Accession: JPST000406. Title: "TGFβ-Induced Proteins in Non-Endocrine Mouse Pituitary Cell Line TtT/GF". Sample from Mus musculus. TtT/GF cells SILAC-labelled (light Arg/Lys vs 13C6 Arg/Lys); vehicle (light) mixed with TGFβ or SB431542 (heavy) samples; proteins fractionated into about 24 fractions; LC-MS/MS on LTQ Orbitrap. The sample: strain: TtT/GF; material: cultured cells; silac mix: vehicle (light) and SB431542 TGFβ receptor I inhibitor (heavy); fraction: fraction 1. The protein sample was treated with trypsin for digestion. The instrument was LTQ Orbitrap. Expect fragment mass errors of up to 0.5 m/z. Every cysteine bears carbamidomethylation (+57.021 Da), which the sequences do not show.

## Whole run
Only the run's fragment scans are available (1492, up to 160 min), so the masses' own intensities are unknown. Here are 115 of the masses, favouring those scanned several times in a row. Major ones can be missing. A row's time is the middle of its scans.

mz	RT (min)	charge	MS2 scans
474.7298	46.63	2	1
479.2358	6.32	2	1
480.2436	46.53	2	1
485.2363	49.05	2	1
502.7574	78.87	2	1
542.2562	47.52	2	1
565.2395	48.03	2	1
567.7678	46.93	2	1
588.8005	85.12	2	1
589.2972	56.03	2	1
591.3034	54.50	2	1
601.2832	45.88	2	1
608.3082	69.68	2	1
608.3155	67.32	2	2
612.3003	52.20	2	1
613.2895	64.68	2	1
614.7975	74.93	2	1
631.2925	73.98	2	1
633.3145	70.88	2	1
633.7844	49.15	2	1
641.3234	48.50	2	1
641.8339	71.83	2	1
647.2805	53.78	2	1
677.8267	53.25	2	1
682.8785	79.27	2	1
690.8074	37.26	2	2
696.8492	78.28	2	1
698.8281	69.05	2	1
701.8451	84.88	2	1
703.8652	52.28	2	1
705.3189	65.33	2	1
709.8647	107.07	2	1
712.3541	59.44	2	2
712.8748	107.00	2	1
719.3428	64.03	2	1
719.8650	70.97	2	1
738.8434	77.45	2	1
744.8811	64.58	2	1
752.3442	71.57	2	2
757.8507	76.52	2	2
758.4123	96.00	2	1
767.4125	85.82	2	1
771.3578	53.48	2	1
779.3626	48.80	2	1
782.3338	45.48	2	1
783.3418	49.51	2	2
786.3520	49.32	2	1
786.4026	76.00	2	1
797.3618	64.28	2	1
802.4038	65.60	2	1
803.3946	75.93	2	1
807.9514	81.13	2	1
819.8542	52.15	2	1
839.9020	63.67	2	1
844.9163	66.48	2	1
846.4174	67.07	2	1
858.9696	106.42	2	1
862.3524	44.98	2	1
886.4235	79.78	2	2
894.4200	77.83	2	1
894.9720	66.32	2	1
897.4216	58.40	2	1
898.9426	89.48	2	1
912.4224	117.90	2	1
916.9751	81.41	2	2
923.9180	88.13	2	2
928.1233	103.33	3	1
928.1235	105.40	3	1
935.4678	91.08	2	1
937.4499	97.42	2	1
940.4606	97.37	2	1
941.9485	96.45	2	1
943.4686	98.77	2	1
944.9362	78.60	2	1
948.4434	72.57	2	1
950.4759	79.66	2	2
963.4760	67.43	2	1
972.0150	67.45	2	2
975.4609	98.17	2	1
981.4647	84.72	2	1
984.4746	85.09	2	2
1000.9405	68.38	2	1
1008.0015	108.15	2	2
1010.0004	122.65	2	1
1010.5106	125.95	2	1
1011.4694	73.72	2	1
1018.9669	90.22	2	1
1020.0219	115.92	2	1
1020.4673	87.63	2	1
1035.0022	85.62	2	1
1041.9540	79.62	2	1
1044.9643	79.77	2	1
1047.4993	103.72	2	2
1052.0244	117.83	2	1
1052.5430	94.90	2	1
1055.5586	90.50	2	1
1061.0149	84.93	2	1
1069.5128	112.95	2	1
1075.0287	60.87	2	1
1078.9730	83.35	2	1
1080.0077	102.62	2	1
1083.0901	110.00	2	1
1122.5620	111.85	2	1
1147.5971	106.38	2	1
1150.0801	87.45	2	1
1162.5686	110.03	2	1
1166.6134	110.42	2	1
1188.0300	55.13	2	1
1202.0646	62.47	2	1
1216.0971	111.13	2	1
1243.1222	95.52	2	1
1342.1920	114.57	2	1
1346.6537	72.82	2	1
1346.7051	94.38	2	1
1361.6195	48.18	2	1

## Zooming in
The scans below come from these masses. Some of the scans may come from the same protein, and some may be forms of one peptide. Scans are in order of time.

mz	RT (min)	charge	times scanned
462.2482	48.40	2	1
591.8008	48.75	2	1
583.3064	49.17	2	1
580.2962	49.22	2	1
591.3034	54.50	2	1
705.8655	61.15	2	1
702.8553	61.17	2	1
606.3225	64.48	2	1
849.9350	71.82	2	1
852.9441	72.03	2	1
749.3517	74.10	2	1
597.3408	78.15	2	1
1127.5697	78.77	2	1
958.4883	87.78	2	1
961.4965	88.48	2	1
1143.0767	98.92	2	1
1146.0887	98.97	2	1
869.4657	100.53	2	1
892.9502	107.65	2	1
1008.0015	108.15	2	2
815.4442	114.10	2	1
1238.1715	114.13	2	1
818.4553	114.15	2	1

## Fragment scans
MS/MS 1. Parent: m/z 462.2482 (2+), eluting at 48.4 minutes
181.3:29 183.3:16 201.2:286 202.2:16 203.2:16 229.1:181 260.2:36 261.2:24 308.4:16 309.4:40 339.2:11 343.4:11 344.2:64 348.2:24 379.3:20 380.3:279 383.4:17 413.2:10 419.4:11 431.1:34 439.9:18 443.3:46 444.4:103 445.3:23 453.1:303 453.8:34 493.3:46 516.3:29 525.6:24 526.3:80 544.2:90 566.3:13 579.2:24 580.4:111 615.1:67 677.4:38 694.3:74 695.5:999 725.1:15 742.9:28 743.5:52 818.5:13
Fragment annotation:
y6 695.5
prec-H2O 2+ 453.1
a2 201.2
y3 380.3
b2 229.1
y5 580.4
b5 544.2
b5-H2O 526.3
b6 615.1
b3 344.2
b7 743.5
y4 493.3
y2 309.4
y6-H2O 677.4
b4 431.1
a5 516.3
y1 181.3
y6 2+ 348.2
Best match: DIDSLAQR[+6.0201] [99%]
Protein: Protein ERGIC-53 (Lman1, Q9D0F3)

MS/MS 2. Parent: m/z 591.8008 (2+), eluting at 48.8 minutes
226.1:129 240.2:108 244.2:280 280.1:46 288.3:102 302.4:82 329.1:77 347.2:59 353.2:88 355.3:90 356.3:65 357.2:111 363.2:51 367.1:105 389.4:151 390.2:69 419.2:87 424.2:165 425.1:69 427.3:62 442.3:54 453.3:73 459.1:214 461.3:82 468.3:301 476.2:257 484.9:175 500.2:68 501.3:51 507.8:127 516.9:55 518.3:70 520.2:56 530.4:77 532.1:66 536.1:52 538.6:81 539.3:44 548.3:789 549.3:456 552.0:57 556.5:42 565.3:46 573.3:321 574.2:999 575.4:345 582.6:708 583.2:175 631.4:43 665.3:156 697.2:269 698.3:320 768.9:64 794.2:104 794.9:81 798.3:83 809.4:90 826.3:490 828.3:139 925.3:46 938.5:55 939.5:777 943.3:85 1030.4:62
Fragment annotation:
y8 939.5
prec-H2O 2+ 582.6
y7 826.3
y6 698.3
y4 468.3
b2 244.2
b6-H2O 697.2
b7 828.3
b2-H2O 226.1
b3 357.2
y2 240.2
y3 355.3
y7-NH3 809.4
b8 943.3
a3 329.1
b9 1030.4
Best match: DQIQTELDSK[+6.0201] [99%]
Protein: Sorting nexin-7 (Snx7, Q9CY18)

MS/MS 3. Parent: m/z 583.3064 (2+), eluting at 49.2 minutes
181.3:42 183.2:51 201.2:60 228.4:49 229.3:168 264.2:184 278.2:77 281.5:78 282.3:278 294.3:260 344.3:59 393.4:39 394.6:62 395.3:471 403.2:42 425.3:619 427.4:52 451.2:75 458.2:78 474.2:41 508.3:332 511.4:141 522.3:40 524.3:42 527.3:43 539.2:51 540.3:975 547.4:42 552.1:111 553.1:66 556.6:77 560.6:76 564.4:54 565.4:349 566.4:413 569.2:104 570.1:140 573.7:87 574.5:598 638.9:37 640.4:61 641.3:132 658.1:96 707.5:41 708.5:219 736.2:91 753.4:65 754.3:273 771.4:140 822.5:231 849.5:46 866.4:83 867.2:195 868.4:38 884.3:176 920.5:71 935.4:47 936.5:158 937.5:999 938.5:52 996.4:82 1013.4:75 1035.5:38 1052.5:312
Fragment annotation:
y8 937.5
prec-H2O 2+ 574.5
y3 395.3
y4 508.3
y9 1052.5
y2 282.3
b7-NH3 754.3
y7 822.5
y6 708.5
y2-H2O 264.2
b8 884.3
b2 229.3
b5-NH3 570.1
b7 771.4
b6-NH3 641.3
b5-H2O 569.2
b6 658.1
b8-H2O 866.4
b9-NH3 996.4
b4 458.2
b9 1013.4
y8-NH3 920.5
b7-H2O 753.4
a2 201.2
b3 344.3
y8 iso1 938.5
y9-NH3 1035.5
Best match: LDDNEALIEK[+6.0201] [99%]
Protein: Signal recognition particle subunit SRP54 (Srp54, P14576)

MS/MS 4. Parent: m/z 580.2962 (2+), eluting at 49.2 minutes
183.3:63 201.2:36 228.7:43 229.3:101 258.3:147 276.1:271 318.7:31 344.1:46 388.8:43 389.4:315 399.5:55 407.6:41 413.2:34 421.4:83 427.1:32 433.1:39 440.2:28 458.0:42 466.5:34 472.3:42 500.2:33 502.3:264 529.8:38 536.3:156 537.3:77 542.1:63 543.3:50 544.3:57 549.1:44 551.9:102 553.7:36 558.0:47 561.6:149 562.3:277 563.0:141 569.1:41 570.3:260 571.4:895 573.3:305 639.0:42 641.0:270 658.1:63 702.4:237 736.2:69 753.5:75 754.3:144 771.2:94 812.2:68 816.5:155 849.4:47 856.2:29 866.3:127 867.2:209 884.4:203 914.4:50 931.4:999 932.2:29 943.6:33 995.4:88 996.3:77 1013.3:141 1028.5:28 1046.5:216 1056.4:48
Relative to scan 3, the neutral mass is about 6.02 Da lighter. The peaks in common include that scan's b2, b3, b6 and b8. Moved by the same mass: scan 3's y2 to 276.1, y3 to 389.4, y4 to 502.3, y6 to 702.4, y7 to 816.5.
Fragment annotation:
y8 931.4
prec-H2O 2+ 571.4
y3 389.4
y5 573.3
y2 276.1
y4 502.3
y6 702.4
y9 1046.5
b8 884.4
y7 816.5
b7-NH3 754.3
b8-H2O 866.3
b2 229.3
b9-H2O 995.4
b6 658.1
y8-NH3 914.4
b3 344.1
b5-H2O 569.1
a2 201.2
y8 iso1 932.2
b4-H2O 440.2
y9-H2O 1028.5
Best match: LDDNEALIEK [99%]
Protein: Signal recognition particle subunit SRP54 (Srp54, P14576)

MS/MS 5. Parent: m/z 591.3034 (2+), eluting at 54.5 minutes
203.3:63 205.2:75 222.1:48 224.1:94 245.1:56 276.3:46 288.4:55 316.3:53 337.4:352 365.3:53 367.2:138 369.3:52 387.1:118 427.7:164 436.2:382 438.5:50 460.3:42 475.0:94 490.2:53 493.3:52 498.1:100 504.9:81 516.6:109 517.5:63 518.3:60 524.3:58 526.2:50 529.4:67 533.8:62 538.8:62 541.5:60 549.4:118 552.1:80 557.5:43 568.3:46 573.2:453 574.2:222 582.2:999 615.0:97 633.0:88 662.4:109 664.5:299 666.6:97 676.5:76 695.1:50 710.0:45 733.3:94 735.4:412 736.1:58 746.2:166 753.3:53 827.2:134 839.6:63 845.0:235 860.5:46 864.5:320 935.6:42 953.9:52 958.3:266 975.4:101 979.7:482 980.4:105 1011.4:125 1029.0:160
Fragment annotation:
prec-H2O 2+ 582.2
y9 979.7
y7 735.4
y4 436.2
y3 337.4
y8 864.5
y6 664.5
b9 958.3
b7 746.2
b8-H2O 827.2
b10-H2O 1011.4
y5 549.4
b6-H2O 615.0
y2 224.1
b6 633.0
y10 2+ 533.8
Best match: DSDEADLVLAK[+6.0201] [99%]
Protein: Chromobox protein homolog 3 (Cbx3, P23198)

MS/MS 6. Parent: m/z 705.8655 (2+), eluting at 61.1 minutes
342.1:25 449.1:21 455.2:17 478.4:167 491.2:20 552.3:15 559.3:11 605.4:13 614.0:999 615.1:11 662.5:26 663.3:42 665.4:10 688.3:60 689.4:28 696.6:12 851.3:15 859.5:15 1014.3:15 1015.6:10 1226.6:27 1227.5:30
Fragment annotation:
y11 2+ 614.0
y11 1226.6
b8 859.5
y5 552.3
Best match: LAPDYDALDVANK[+6.0201] [90%]
Protein: Large ribosomal subunit protein uL23 (Rpl23a, P62751)

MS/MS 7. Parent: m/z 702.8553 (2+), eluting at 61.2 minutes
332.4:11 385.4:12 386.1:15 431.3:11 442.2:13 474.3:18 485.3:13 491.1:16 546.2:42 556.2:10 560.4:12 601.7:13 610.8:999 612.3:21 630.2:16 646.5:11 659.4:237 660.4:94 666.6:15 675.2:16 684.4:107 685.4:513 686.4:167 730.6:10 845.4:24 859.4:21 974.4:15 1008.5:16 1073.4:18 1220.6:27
Against scan 6, the neutral mass is about 6.02 Da lighter. Shared peaks include that scan's b8. Shifted by that mass, divided by the ion's charge: scan 6's y5 to 546.2, y11 to 1220.6, y11 2+ to 610.8.
Fragment annotation:
y11 2+ 610.8
y6 659.4
y6 iso1 660.4
y5 546.2
y11 1220.6
y8 845.4
b8 859.4
b9 974.4
Best match: LAPDYDALDVANK [99%]
Protein: Large ribosomal subunit protein uL23 (Rpl23a, P62751)

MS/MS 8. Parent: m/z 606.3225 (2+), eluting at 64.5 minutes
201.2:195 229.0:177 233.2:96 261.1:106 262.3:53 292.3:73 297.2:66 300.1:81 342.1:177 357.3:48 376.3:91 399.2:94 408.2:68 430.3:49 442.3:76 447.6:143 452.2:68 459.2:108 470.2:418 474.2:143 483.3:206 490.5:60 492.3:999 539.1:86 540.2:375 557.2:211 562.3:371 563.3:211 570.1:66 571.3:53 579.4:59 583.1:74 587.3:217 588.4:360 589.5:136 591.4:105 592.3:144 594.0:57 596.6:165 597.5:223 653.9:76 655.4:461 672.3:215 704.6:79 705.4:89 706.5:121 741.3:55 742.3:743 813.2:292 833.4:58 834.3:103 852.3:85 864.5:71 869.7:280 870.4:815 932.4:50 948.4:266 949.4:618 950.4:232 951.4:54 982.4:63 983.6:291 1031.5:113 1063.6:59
Fragment annotation:
y9 2+ 492.3
y8 870.4
y6 742.3
y5 655.4
b5 470.2
y4 540.2
y7 813.2
prec-H2O 2+ 597.5
b7 672.3
b6 557.2
y9-H2O 2+ 483.3
a2 201.2
b3 342.1
b2 229.0
b10 1031.5
b4 399.2
b6-H2O 539.1
y8-H2O 852.3
b5-H2O 452.2
a8 741.3
b9 932.4
Best match: DILGASDPYVR[+6.0201] [99%]
Protein: E3 ubiquitin-protein ligase NEDD4 (Nedd4, P46935)

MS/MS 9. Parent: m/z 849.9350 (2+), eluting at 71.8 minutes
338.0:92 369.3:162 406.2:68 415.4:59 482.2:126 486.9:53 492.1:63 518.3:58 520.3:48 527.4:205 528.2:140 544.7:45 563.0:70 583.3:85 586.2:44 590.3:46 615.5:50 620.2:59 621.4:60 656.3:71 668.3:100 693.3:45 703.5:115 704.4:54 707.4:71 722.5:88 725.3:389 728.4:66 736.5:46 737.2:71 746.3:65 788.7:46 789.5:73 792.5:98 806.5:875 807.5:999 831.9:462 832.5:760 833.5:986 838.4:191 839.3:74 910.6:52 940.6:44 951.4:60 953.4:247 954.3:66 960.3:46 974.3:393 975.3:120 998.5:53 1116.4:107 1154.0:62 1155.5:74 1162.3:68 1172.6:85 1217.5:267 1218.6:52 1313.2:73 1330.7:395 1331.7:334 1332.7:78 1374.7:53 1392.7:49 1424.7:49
Fragment annotation:
y12 1330.7
b9 974.3
y7 725.3
y12 iso1 1331.7
y11 1217.5
y9 953.4
y5 527.4
y8 838.4
b4 369.3
b5 482.2
b9 iso1 975.3
y10 1116.4
y15 2+ 792.5
b6 583.3
b11 1172.6
y8 iso1 839.3
y7-H2O 707.4
y9 iso1 954.3
b7-H2O 728.4
b7 746.3
y11 iso1 1218.6
Best match: DPGVITYDLPTPPGEK [99%]
Protein: Valine--tRNA ligase (Vars1, Q9Z1Q9)

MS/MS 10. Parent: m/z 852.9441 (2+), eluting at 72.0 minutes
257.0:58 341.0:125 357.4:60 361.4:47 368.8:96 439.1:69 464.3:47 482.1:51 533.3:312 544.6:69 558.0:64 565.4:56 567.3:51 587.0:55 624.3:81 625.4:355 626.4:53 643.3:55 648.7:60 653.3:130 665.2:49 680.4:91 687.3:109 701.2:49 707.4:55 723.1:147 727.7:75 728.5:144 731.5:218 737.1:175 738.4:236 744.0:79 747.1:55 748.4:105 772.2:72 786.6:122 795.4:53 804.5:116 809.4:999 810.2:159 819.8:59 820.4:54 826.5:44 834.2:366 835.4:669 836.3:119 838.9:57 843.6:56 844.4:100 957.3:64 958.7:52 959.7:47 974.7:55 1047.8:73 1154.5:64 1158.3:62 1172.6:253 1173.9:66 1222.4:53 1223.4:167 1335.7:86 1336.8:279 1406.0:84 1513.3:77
Relative to scan 9, this peptide measures about 6.02 Da heavier. Recurring here: that scan's b5, b9 and b11. Shifted by that mass, divided by the ion's charge: that scan's y5 to 533.3, y7 to 731.5, y11 to 1223.4, y12 to 1336.8, y15 2+ to 795.4.
Fragment annotation:
y5 533.3
y12 1336.8
b11 1172.6
y7 731.5
y11 1223.4
b7-H2O 728.5
a4 341.0
y15-H2O 2+ 786.6
b11-H2O 1154.5
b6-H2O 565.4
y14 2+ 747.1
b9 974.7
y15 2+ 795.4
b5 482.1
b5-H2O 464.3
y8-H2O 826.5
Best match: DPGVITYDLPTPPGEK[+6.0201] [99%]
Protein: Valine--tRNA ligase (Vars1, Q9Z1Q9)

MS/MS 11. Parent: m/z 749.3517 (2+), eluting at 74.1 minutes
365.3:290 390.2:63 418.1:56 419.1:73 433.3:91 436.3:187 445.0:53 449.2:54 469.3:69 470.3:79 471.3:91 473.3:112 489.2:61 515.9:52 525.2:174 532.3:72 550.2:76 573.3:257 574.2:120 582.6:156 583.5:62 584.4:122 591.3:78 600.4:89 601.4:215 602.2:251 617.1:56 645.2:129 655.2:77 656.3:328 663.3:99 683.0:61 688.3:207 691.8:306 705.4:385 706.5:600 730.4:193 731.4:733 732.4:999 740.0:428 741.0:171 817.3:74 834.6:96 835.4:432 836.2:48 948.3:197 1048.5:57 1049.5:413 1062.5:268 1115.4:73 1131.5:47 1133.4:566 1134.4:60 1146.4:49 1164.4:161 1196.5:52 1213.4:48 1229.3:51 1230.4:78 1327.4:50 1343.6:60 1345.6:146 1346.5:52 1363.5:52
Fragment annotation:
b10 1133.4
y7 835.4
prec-H2O 2+ 740.0
y9 1049.5
y11 2+ 656.3
y12 2+ 691.8
y3 365.3
b9 1062.5
y5 573.3
y6 688.3
y4 436.3
y9 2+ 525.2
y10 1164.4
y10 2+ 582.6
b12 1345.6
y5 iso1 574.2
b6 663.3
b11 1230.4
b5 550.2
y7-H2O 817.3
y4-NH3 419.1
b10-H2O 1115.4
b10 iso1 1134.4
b4 449.2
b12 iso1 1346.5
Best match: DAFDTLFDHAPDK[+6.0201] [99%]
Protein: Alpha-parvin (Parva, Q9EPC1) (or a close relative)

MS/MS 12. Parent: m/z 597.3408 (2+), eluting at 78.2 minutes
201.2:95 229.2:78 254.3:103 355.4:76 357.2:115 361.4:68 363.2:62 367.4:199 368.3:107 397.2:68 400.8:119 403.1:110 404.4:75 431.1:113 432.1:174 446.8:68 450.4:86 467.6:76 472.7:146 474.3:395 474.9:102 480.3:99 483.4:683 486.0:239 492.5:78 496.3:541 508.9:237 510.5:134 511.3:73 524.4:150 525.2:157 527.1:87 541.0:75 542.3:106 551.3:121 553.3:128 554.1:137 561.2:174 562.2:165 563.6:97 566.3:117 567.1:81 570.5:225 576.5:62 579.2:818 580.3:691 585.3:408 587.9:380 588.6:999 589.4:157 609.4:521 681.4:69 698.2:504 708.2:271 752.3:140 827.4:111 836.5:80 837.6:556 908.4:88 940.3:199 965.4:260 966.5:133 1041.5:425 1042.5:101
Fragment annotation:
prec-H2O 2+ 588.6
y8 2+ 483.4
y7 837.6
y4 496.3
y5 609.4
b6 698.2
b9 1041.5
b5 585.3
y6 708.2
y8 965.4
b4 486.0
y3 367.4
b8 940.3
y8 iso1 966.5
b3 357.2
b7 827.4
y2 254.3
b9 iso1 1042.5
a2 201.2
b2 229.2
b6-NH3 681.4
Best match: DLQEVIELTK[+6.0201] [99%]
Protein: Survival of motor neuron-related-splicing factor 30 (Smndc1, Q8BGT7)

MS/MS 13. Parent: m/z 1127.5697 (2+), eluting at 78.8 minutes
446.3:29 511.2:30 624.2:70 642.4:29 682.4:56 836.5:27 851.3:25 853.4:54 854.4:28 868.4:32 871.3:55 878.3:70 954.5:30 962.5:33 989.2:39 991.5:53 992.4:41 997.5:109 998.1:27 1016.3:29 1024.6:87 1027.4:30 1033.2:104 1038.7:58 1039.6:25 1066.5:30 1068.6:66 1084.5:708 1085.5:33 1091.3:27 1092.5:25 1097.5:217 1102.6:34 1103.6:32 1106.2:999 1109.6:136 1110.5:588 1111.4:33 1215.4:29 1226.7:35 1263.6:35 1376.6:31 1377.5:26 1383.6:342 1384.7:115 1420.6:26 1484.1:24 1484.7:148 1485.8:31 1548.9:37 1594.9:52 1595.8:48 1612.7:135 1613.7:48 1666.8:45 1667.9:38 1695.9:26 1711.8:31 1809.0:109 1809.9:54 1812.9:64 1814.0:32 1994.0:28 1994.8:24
Fragment annotation:
y13 1383.6
y14 1484.7
y15 1612.7
y13 iso1 1384.7
y9 997.5
y10 1068.6
y17 1812.9
y6 682.4
b8 871.3
b8-H2O 853.4
y15-H2O 1594.9
y15 iso1 1613.7
y8 868.4
y17 iso1 1814.0
y16 1711.8
y14 iso1 1485.8
b6 642.4
y8-NH3 851.3
Best match: NDVITVQTPAFAESVTEGDVR[+6.0201] [99%]
Protein: Dihydrolipoyllysine-residue succinyltransferase component of 2-oxoglutarate dehydrogenase complex, mitochondrial (Dlst, Q9D2G2)

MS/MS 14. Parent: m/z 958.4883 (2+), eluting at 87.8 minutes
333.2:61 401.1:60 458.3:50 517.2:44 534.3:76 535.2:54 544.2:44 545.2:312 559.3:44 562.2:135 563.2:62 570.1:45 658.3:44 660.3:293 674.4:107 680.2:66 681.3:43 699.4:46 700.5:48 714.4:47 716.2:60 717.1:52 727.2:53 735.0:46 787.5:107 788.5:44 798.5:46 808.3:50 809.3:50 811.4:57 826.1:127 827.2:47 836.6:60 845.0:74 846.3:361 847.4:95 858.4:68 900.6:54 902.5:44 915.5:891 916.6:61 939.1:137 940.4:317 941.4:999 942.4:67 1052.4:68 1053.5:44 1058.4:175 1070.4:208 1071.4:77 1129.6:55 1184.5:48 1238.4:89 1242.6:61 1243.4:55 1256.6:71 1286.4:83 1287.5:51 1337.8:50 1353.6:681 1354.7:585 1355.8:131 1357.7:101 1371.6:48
Fragment annotation:
y8-H2O 941.4
b13-H2O 1353.6
b13-H2O iso1 1354.7
y7 846.3
y5 545.2
y6 660.3
b11 1070.4
y9 1058.4
y12 1357.7
y7 iso1 847.4
b12-H2O 1238.4
y11 1286.4
b11 iso1 1071.4
b12 1256.6
b11-H2O 1052.4
y3 333.2
b8-H2O 727.2
y11 iso1 1287.5
b13 1371.6
b6 559.3
b11-H2O iso1 1053.5
Best match: ISVGSDADLVIWDPDSVK [90%]
Protein: Dihydropyrimidinase-related protein 2 (Dpysl2, O08553)

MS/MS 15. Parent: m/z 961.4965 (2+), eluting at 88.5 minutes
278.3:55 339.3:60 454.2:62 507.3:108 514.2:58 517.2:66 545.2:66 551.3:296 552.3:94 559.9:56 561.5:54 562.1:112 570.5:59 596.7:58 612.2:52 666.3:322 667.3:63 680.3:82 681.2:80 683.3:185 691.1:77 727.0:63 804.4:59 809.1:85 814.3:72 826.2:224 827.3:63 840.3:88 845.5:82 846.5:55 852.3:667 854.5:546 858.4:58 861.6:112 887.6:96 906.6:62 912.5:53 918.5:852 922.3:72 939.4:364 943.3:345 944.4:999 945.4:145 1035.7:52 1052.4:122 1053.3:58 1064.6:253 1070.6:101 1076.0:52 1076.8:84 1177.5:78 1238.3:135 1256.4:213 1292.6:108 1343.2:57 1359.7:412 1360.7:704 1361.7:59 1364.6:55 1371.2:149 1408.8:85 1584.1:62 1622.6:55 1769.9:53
Against scan 14, the neutral mass is about 6.02 Da heavier. The peaks in common include scan 14's b11 and b12. Shifted by that mass: that scan's y5 to 551.3, y6 to 666.3, y7 to 852.3, y9 to 1064.6, y11 to 1292.6.
Fragment annotation:
y7 852.3
b10-H2O 939.4
y6 666.3
y5 551.3
y9 1064.6
b12 1256.4
b11-H2O 1052.4
y16 2+ 861.6
y11 1292.6
b11 1070.6
y5 iso1 552.3
b9-H2O 840.3
y10 1177.5
y6 iso1 667.3
y4 454.2
b11-H2O iso1 1053.3
b9 858.4
y15 1622.6
b17 1769.9
b7-H2O 612.2
Best match: ISVGSDADLVIWDPDSVK[+6.0201] [99%]
Protein: Dihydropyrimidinase-related protein 2 (Dpysl2, O08553)

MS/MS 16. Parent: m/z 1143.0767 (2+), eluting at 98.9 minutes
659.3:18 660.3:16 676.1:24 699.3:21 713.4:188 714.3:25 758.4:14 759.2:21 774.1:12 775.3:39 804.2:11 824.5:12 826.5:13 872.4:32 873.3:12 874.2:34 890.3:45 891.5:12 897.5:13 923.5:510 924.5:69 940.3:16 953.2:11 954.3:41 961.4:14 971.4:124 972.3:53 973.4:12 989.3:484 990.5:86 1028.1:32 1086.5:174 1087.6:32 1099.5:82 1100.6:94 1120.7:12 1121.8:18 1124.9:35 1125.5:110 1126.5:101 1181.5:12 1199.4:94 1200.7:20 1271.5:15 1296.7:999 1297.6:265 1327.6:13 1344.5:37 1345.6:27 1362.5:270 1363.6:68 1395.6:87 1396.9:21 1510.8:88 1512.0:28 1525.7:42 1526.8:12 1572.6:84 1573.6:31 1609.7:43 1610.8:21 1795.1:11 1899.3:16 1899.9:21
Fragment annotation:
y11 1296.7
y8 923.5
b9 989.3
b12 1362.5
y11 iso1 1297.6
y6 713.4
y9 or b10 1086.5
b9-H2O 971.4
b11 or y10 1199.4
y13 1510.8
y12 1395.6
b9 iso1 990.5
b14 1572.6
y8 iso1 924.5
b12 iso1 1363.6
b8 890.3
y14 1609.7
y17 2+ 954.3
b7 775.3
b12-H2O 1344.5
b8-H2O 872.4
y18 2+ 1028.1
b14 iso1 1573.6
y13 iso1 1512.0
y6 iso1 714.3
b6 676.1
b17 1899.9
y14 iso1 1610.8
Best match: DDFLGQVDVPLYPLPTENPR [99%]
Protein: E3 ubiquitin-protein ligase NEDD4 (Nedd4, P46935)

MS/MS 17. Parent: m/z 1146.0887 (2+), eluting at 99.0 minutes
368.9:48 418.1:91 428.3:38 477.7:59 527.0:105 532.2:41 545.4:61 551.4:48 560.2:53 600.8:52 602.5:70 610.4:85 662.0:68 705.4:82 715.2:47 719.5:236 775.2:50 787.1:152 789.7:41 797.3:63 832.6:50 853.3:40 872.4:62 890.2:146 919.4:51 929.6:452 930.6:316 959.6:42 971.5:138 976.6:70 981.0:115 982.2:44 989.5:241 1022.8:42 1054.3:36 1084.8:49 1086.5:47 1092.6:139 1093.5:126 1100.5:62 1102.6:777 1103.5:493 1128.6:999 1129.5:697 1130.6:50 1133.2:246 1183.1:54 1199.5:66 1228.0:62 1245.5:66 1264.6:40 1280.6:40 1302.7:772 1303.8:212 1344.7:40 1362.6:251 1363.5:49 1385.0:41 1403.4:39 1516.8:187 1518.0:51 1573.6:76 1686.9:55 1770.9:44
Against scan 16, this peptide measures about 6.02 Da heavier. Recurring here: scan 16's b9 and b12. Shifted by that mass: scan 16's y6 to 719.5, y8 to 929.6, y11 to 1302.7, y13 to 1516.8.
Fragment annotation:
y11 1302.7
y8 929.6
y8 iso1 930.6
b12 1362.6
b9 989.5
y6 719.5
y11 iso1 1303.8
y13 1516.8
y9 1092.6
b9-H2O 971.5
b11 1199.5
b8-H2O 872.4
y7 832.6
b12 iso1 1363.5
b10 1086.5
b16 1770.9
b12-H2O 1344.7
Best match: DDFLGQVDVPLYPLPTENPR[+6.0201] [99%]
Protein: E3 ubiquitin-protein ligase NEDD4 (Nedd4, P46935)

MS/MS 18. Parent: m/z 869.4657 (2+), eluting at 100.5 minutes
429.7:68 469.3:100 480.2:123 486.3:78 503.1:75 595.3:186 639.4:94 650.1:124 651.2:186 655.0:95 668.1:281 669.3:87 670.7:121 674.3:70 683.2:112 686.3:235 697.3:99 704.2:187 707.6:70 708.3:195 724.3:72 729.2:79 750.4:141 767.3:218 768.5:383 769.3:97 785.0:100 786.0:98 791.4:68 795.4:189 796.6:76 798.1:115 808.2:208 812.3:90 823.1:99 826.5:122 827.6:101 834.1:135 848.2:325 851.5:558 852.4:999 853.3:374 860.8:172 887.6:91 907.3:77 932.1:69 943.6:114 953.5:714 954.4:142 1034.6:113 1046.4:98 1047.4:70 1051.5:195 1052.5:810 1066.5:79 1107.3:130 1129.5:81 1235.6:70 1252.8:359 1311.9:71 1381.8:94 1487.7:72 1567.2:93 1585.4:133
Fragment annotation:
y8 852.4
y10 1052.5
y9 953.5
b7-NH3 768.5
y8 iso1 853.3
y12 1252.8
b6-H2O 668.1
b6 686.3
b7-H2O 767.3
y6 708.3
y7 795.4
y5 595.3
y9 iso1 954.4
y4 480.2
b9 943.6
y10-H2O 1034.6
b4-NH3 469.3
b7-NH3 iso1 769.3
y13 1381.8
b4 486.3
y7 iso1 796.6
y12-NH3 1235.6
Best match: ENIETVVTGSLDDLVK[+6.0201] [99%]
Protein: Superkiller complex protein 8 (Skic8, Q9ERF3)

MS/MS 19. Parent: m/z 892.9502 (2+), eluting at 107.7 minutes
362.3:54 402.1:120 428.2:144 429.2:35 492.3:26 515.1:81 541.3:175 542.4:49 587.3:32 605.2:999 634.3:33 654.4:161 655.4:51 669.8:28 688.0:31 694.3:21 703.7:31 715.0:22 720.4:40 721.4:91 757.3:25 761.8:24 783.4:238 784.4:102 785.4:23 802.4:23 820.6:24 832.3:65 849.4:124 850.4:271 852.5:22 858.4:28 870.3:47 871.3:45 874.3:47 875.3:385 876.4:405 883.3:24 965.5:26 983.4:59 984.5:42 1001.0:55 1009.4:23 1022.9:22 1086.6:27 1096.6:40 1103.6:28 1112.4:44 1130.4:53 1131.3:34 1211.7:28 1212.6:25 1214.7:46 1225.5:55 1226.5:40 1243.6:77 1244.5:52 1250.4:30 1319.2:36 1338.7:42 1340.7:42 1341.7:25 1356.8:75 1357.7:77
Fragment annotation: none
Best match: no peptide assigned

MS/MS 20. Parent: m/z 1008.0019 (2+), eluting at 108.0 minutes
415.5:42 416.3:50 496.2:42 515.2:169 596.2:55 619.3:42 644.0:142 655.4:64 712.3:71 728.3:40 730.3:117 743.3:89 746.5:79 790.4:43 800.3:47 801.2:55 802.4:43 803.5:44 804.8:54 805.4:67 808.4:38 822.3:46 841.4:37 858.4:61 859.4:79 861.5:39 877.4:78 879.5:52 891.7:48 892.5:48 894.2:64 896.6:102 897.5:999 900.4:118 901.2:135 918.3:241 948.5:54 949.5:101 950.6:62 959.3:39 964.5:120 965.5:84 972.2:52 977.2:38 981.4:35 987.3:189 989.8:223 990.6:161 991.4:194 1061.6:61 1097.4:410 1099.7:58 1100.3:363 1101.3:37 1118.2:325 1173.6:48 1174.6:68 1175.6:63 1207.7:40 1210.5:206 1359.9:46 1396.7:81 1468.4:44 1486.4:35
Fragment annotation:
y8 897.5
y10 1097.4
b9-H2O 1100.3
b9 1118.2
b7 918.3
y11 1210.5
b8-H2O 987.3
b7-NH3 901.2
b7-H2O 900.4
y6 743.3
y12 1396.7
b6 805.4
y8-H2O 879.5
y7 800.3
b5 619.3
Best match: DIQDFWISLPGTLCSEK[+6.0201] [99%]
Protein: Glypican-1 (Gpc1, Q9QZF2)

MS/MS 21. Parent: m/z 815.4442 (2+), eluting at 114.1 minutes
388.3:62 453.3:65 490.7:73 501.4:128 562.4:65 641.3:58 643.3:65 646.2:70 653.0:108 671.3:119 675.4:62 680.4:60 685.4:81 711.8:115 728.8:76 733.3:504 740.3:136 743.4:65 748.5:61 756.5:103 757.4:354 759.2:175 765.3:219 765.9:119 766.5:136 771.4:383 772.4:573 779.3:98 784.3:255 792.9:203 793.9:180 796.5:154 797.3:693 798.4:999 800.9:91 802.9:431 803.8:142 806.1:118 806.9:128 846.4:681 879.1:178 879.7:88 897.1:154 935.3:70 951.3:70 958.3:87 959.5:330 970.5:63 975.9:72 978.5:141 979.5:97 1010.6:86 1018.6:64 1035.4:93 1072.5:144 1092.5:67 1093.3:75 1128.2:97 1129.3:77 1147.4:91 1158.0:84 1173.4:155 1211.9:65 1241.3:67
Fragment annotation:
y8 846.4
y7 733.3
y9 959.5
b7 784.3
y10 1072.5
b6 671.3
a6 643.3
Best match: EDVLTLLLPVMGDSK [90%]
Protein: 26S proteasome non-ATPase regulatory subunit 2 (Psmd2, Q8VDM4)

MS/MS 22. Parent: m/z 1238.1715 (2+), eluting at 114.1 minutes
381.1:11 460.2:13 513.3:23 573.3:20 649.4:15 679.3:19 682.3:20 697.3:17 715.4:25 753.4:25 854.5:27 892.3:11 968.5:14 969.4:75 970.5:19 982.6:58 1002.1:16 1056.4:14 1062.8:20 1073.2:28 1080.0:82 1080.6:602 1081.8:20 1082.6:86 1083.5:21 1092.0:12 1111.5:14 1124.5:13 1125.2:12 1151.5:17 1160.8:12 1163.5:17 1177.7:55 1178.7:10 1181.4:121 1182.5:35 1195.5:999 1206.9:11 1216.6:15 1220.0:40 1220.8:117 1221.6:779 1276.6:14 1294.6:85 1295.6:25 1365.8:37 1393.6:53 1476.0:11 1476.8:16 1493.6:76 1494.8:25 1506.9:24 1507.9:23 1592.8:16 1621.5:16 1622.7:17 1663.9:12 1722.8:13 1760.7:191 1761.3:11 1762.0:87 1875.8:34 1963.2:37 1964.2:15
Fragment annotation:
y17 1760.7
y11 or b13 1181.4
y10 1082.6
y12 or b14 1294.6
y21-H2O 2+ 1080.0
y14 1493.6
y9 969.4
b11 982.6
b15 1393.6
y19 1963.2
y18 1875.8
y8 854.5
b8 715.4
y7 753.4
y14 iso1 1494.8
b16 1506.9
b16 iso1 1507.9
b6 513.3
y10 iso1 1083.5
y6 682.3
y9 iso1 970.5
y19 iso1 1964.2
b18 1722.8
y3 381.1
Best match: GVAALTSDPAVQAIVLDTASDVLDK[+6.0201] [98%]
Protein: Talin-1 (Tln1, P26039)

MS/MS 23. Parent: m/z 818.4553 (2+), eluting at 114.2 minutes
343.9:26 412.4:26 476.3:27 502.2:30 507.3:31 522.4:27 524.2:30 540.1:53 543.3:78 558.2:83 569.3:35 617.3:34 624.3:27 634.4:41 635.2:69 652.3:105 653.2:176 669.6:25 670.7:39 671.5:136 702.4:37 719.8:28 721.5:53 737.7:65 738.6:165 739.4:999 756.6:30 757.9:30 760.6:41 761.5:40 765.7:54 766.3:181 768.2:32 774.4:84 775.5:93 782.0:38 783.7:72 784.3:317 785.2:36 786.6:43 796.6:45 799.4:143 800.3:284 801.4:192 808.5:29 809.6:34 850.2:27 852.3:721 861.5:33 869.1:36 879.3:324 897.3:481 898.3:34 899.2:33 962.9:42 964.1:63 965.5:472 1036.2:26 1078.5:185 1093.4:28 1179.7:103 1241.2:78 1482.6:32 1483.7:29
Relative to scan 21, this peptide measures about 6.02 Da heavier. Recurring here: that scan's b6 and b7. Shifted by that mass: that scan's y7 to 739.4, y8 to 852.3, y9 to 965.5, y10 to 1078.5.
Fragment annotation:
y7 739.4
y8 852.3
b8 897.3
y9 965.5
b8-H2O 879.3
b7 784.3
y10 1078.5
b7-H2O 766.3
b6-H2O 653.2
b6 671.5
y11 1179.7
b5 558.2
y5 543.3
b5-H2O 540.1
b7 iso1 785.2
b8 iso1 898.3
b10 1093.4
y6-H2O 624.3
b3 343.9
Best match: EDVLTLLLPVMGDSK[+6.0201] [99%]
Protein: 26S proteasome non-ATPase regulatory subunit 2 (Psmd2, Q8VDM4)

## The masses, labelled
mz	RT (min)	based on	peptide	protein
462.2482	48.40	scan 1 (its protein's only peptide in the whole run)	DIDSLAQR[+6.0201]	Lman1 (rests on one peptide)
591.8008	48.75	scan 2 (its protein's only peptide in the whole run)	DQIQTELDSK[+6.0201]	Snx7 (rests on one peptide)
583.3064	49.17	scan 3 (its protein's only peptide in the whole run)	LDDNEALIEK[+6.0201]	Srp54 (rests on one peptide)
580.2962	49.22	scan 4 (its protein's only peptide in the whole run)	LDDNEALIEK	Srp54 (rests on one peptide)
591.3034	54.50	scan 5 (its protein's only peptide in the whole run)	DSDEADLVLAK[+6.0201]	Cbx3 (rests on one peptide)
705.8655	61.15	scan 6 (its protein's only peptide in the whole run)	LAPDYDALDVANK[+6.0201]	Rpl23a (rests on one peptide)
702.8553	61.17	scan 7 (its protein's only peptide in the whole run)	LAPDYDALDVANK	Rpl23a (rests on one peptide)
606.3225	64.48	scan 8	DILGASDPYVR[+6.0201]	Nedd4
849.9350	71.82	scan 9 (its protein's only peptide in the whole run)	DPGVITYDLPTPPGEK	Vars1 (rests on one peptide)
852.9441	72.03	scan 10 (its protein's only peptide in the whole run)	DPGVITYDLPTPPGEK[+6.0201]	Vars1 (rests on one peptide)
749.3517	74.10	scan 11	DAFDTLFDHAPDK[+6.0201]	Parva (or a close relative)
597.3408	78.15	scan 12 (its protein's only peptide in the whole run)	DLQEVIELTK[+6.0201]	Smndc1 (rests on one peptide)
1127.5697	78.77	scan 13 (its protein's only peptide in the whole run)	NDVITVQTPAFAESVTEGDVR[+6.0201]	Dlst (rests on one peptide)
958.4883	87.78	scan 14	ISVGSDADLVIWDPDSVK	Dpysl2
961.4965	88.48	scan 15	ISVGSDADLVIWDPDSVK[+6.0201]	Dpysl2
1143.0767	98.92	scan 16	DDFLGQVDVPLYPLPTENPR	Nedd4
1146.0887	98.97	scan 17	DDFLGQVDVPLYPLPTENPR[+6.0201]	Nedd4
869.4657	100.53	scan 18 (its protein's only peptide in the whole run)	ENIETVVTGSLDDLVK[+6.0201]	Skic8 (rests on one peptide)
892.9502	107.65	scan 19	unlabelled	-
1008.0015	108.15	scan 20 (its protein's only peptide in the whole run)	DIQDFWISLPGTLCSEK[+6.0201]	Gpc1 (rests on one peptide)
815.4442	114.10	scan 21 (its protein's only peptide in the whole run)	EDVLTLLLPVMGDSK	Psmd2 (rests on one peptide)
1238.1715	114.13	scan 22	GVAALTSDPAVQAIVLDTASDVLDK[+6.0201]	Tln1
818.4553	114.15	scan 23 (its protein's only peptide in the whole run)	EDVLTLLLPVMGDSK[+6.0201]	Psmd2 (rests on one peptide)

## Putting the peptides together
- Scans 8, 16 and 17: 2 peptides of E3 ubiquitin-protein ligase NEDD4 (Nedd4, P46935). These scans cover residues 94-104 and 159-178 of its 887 residues.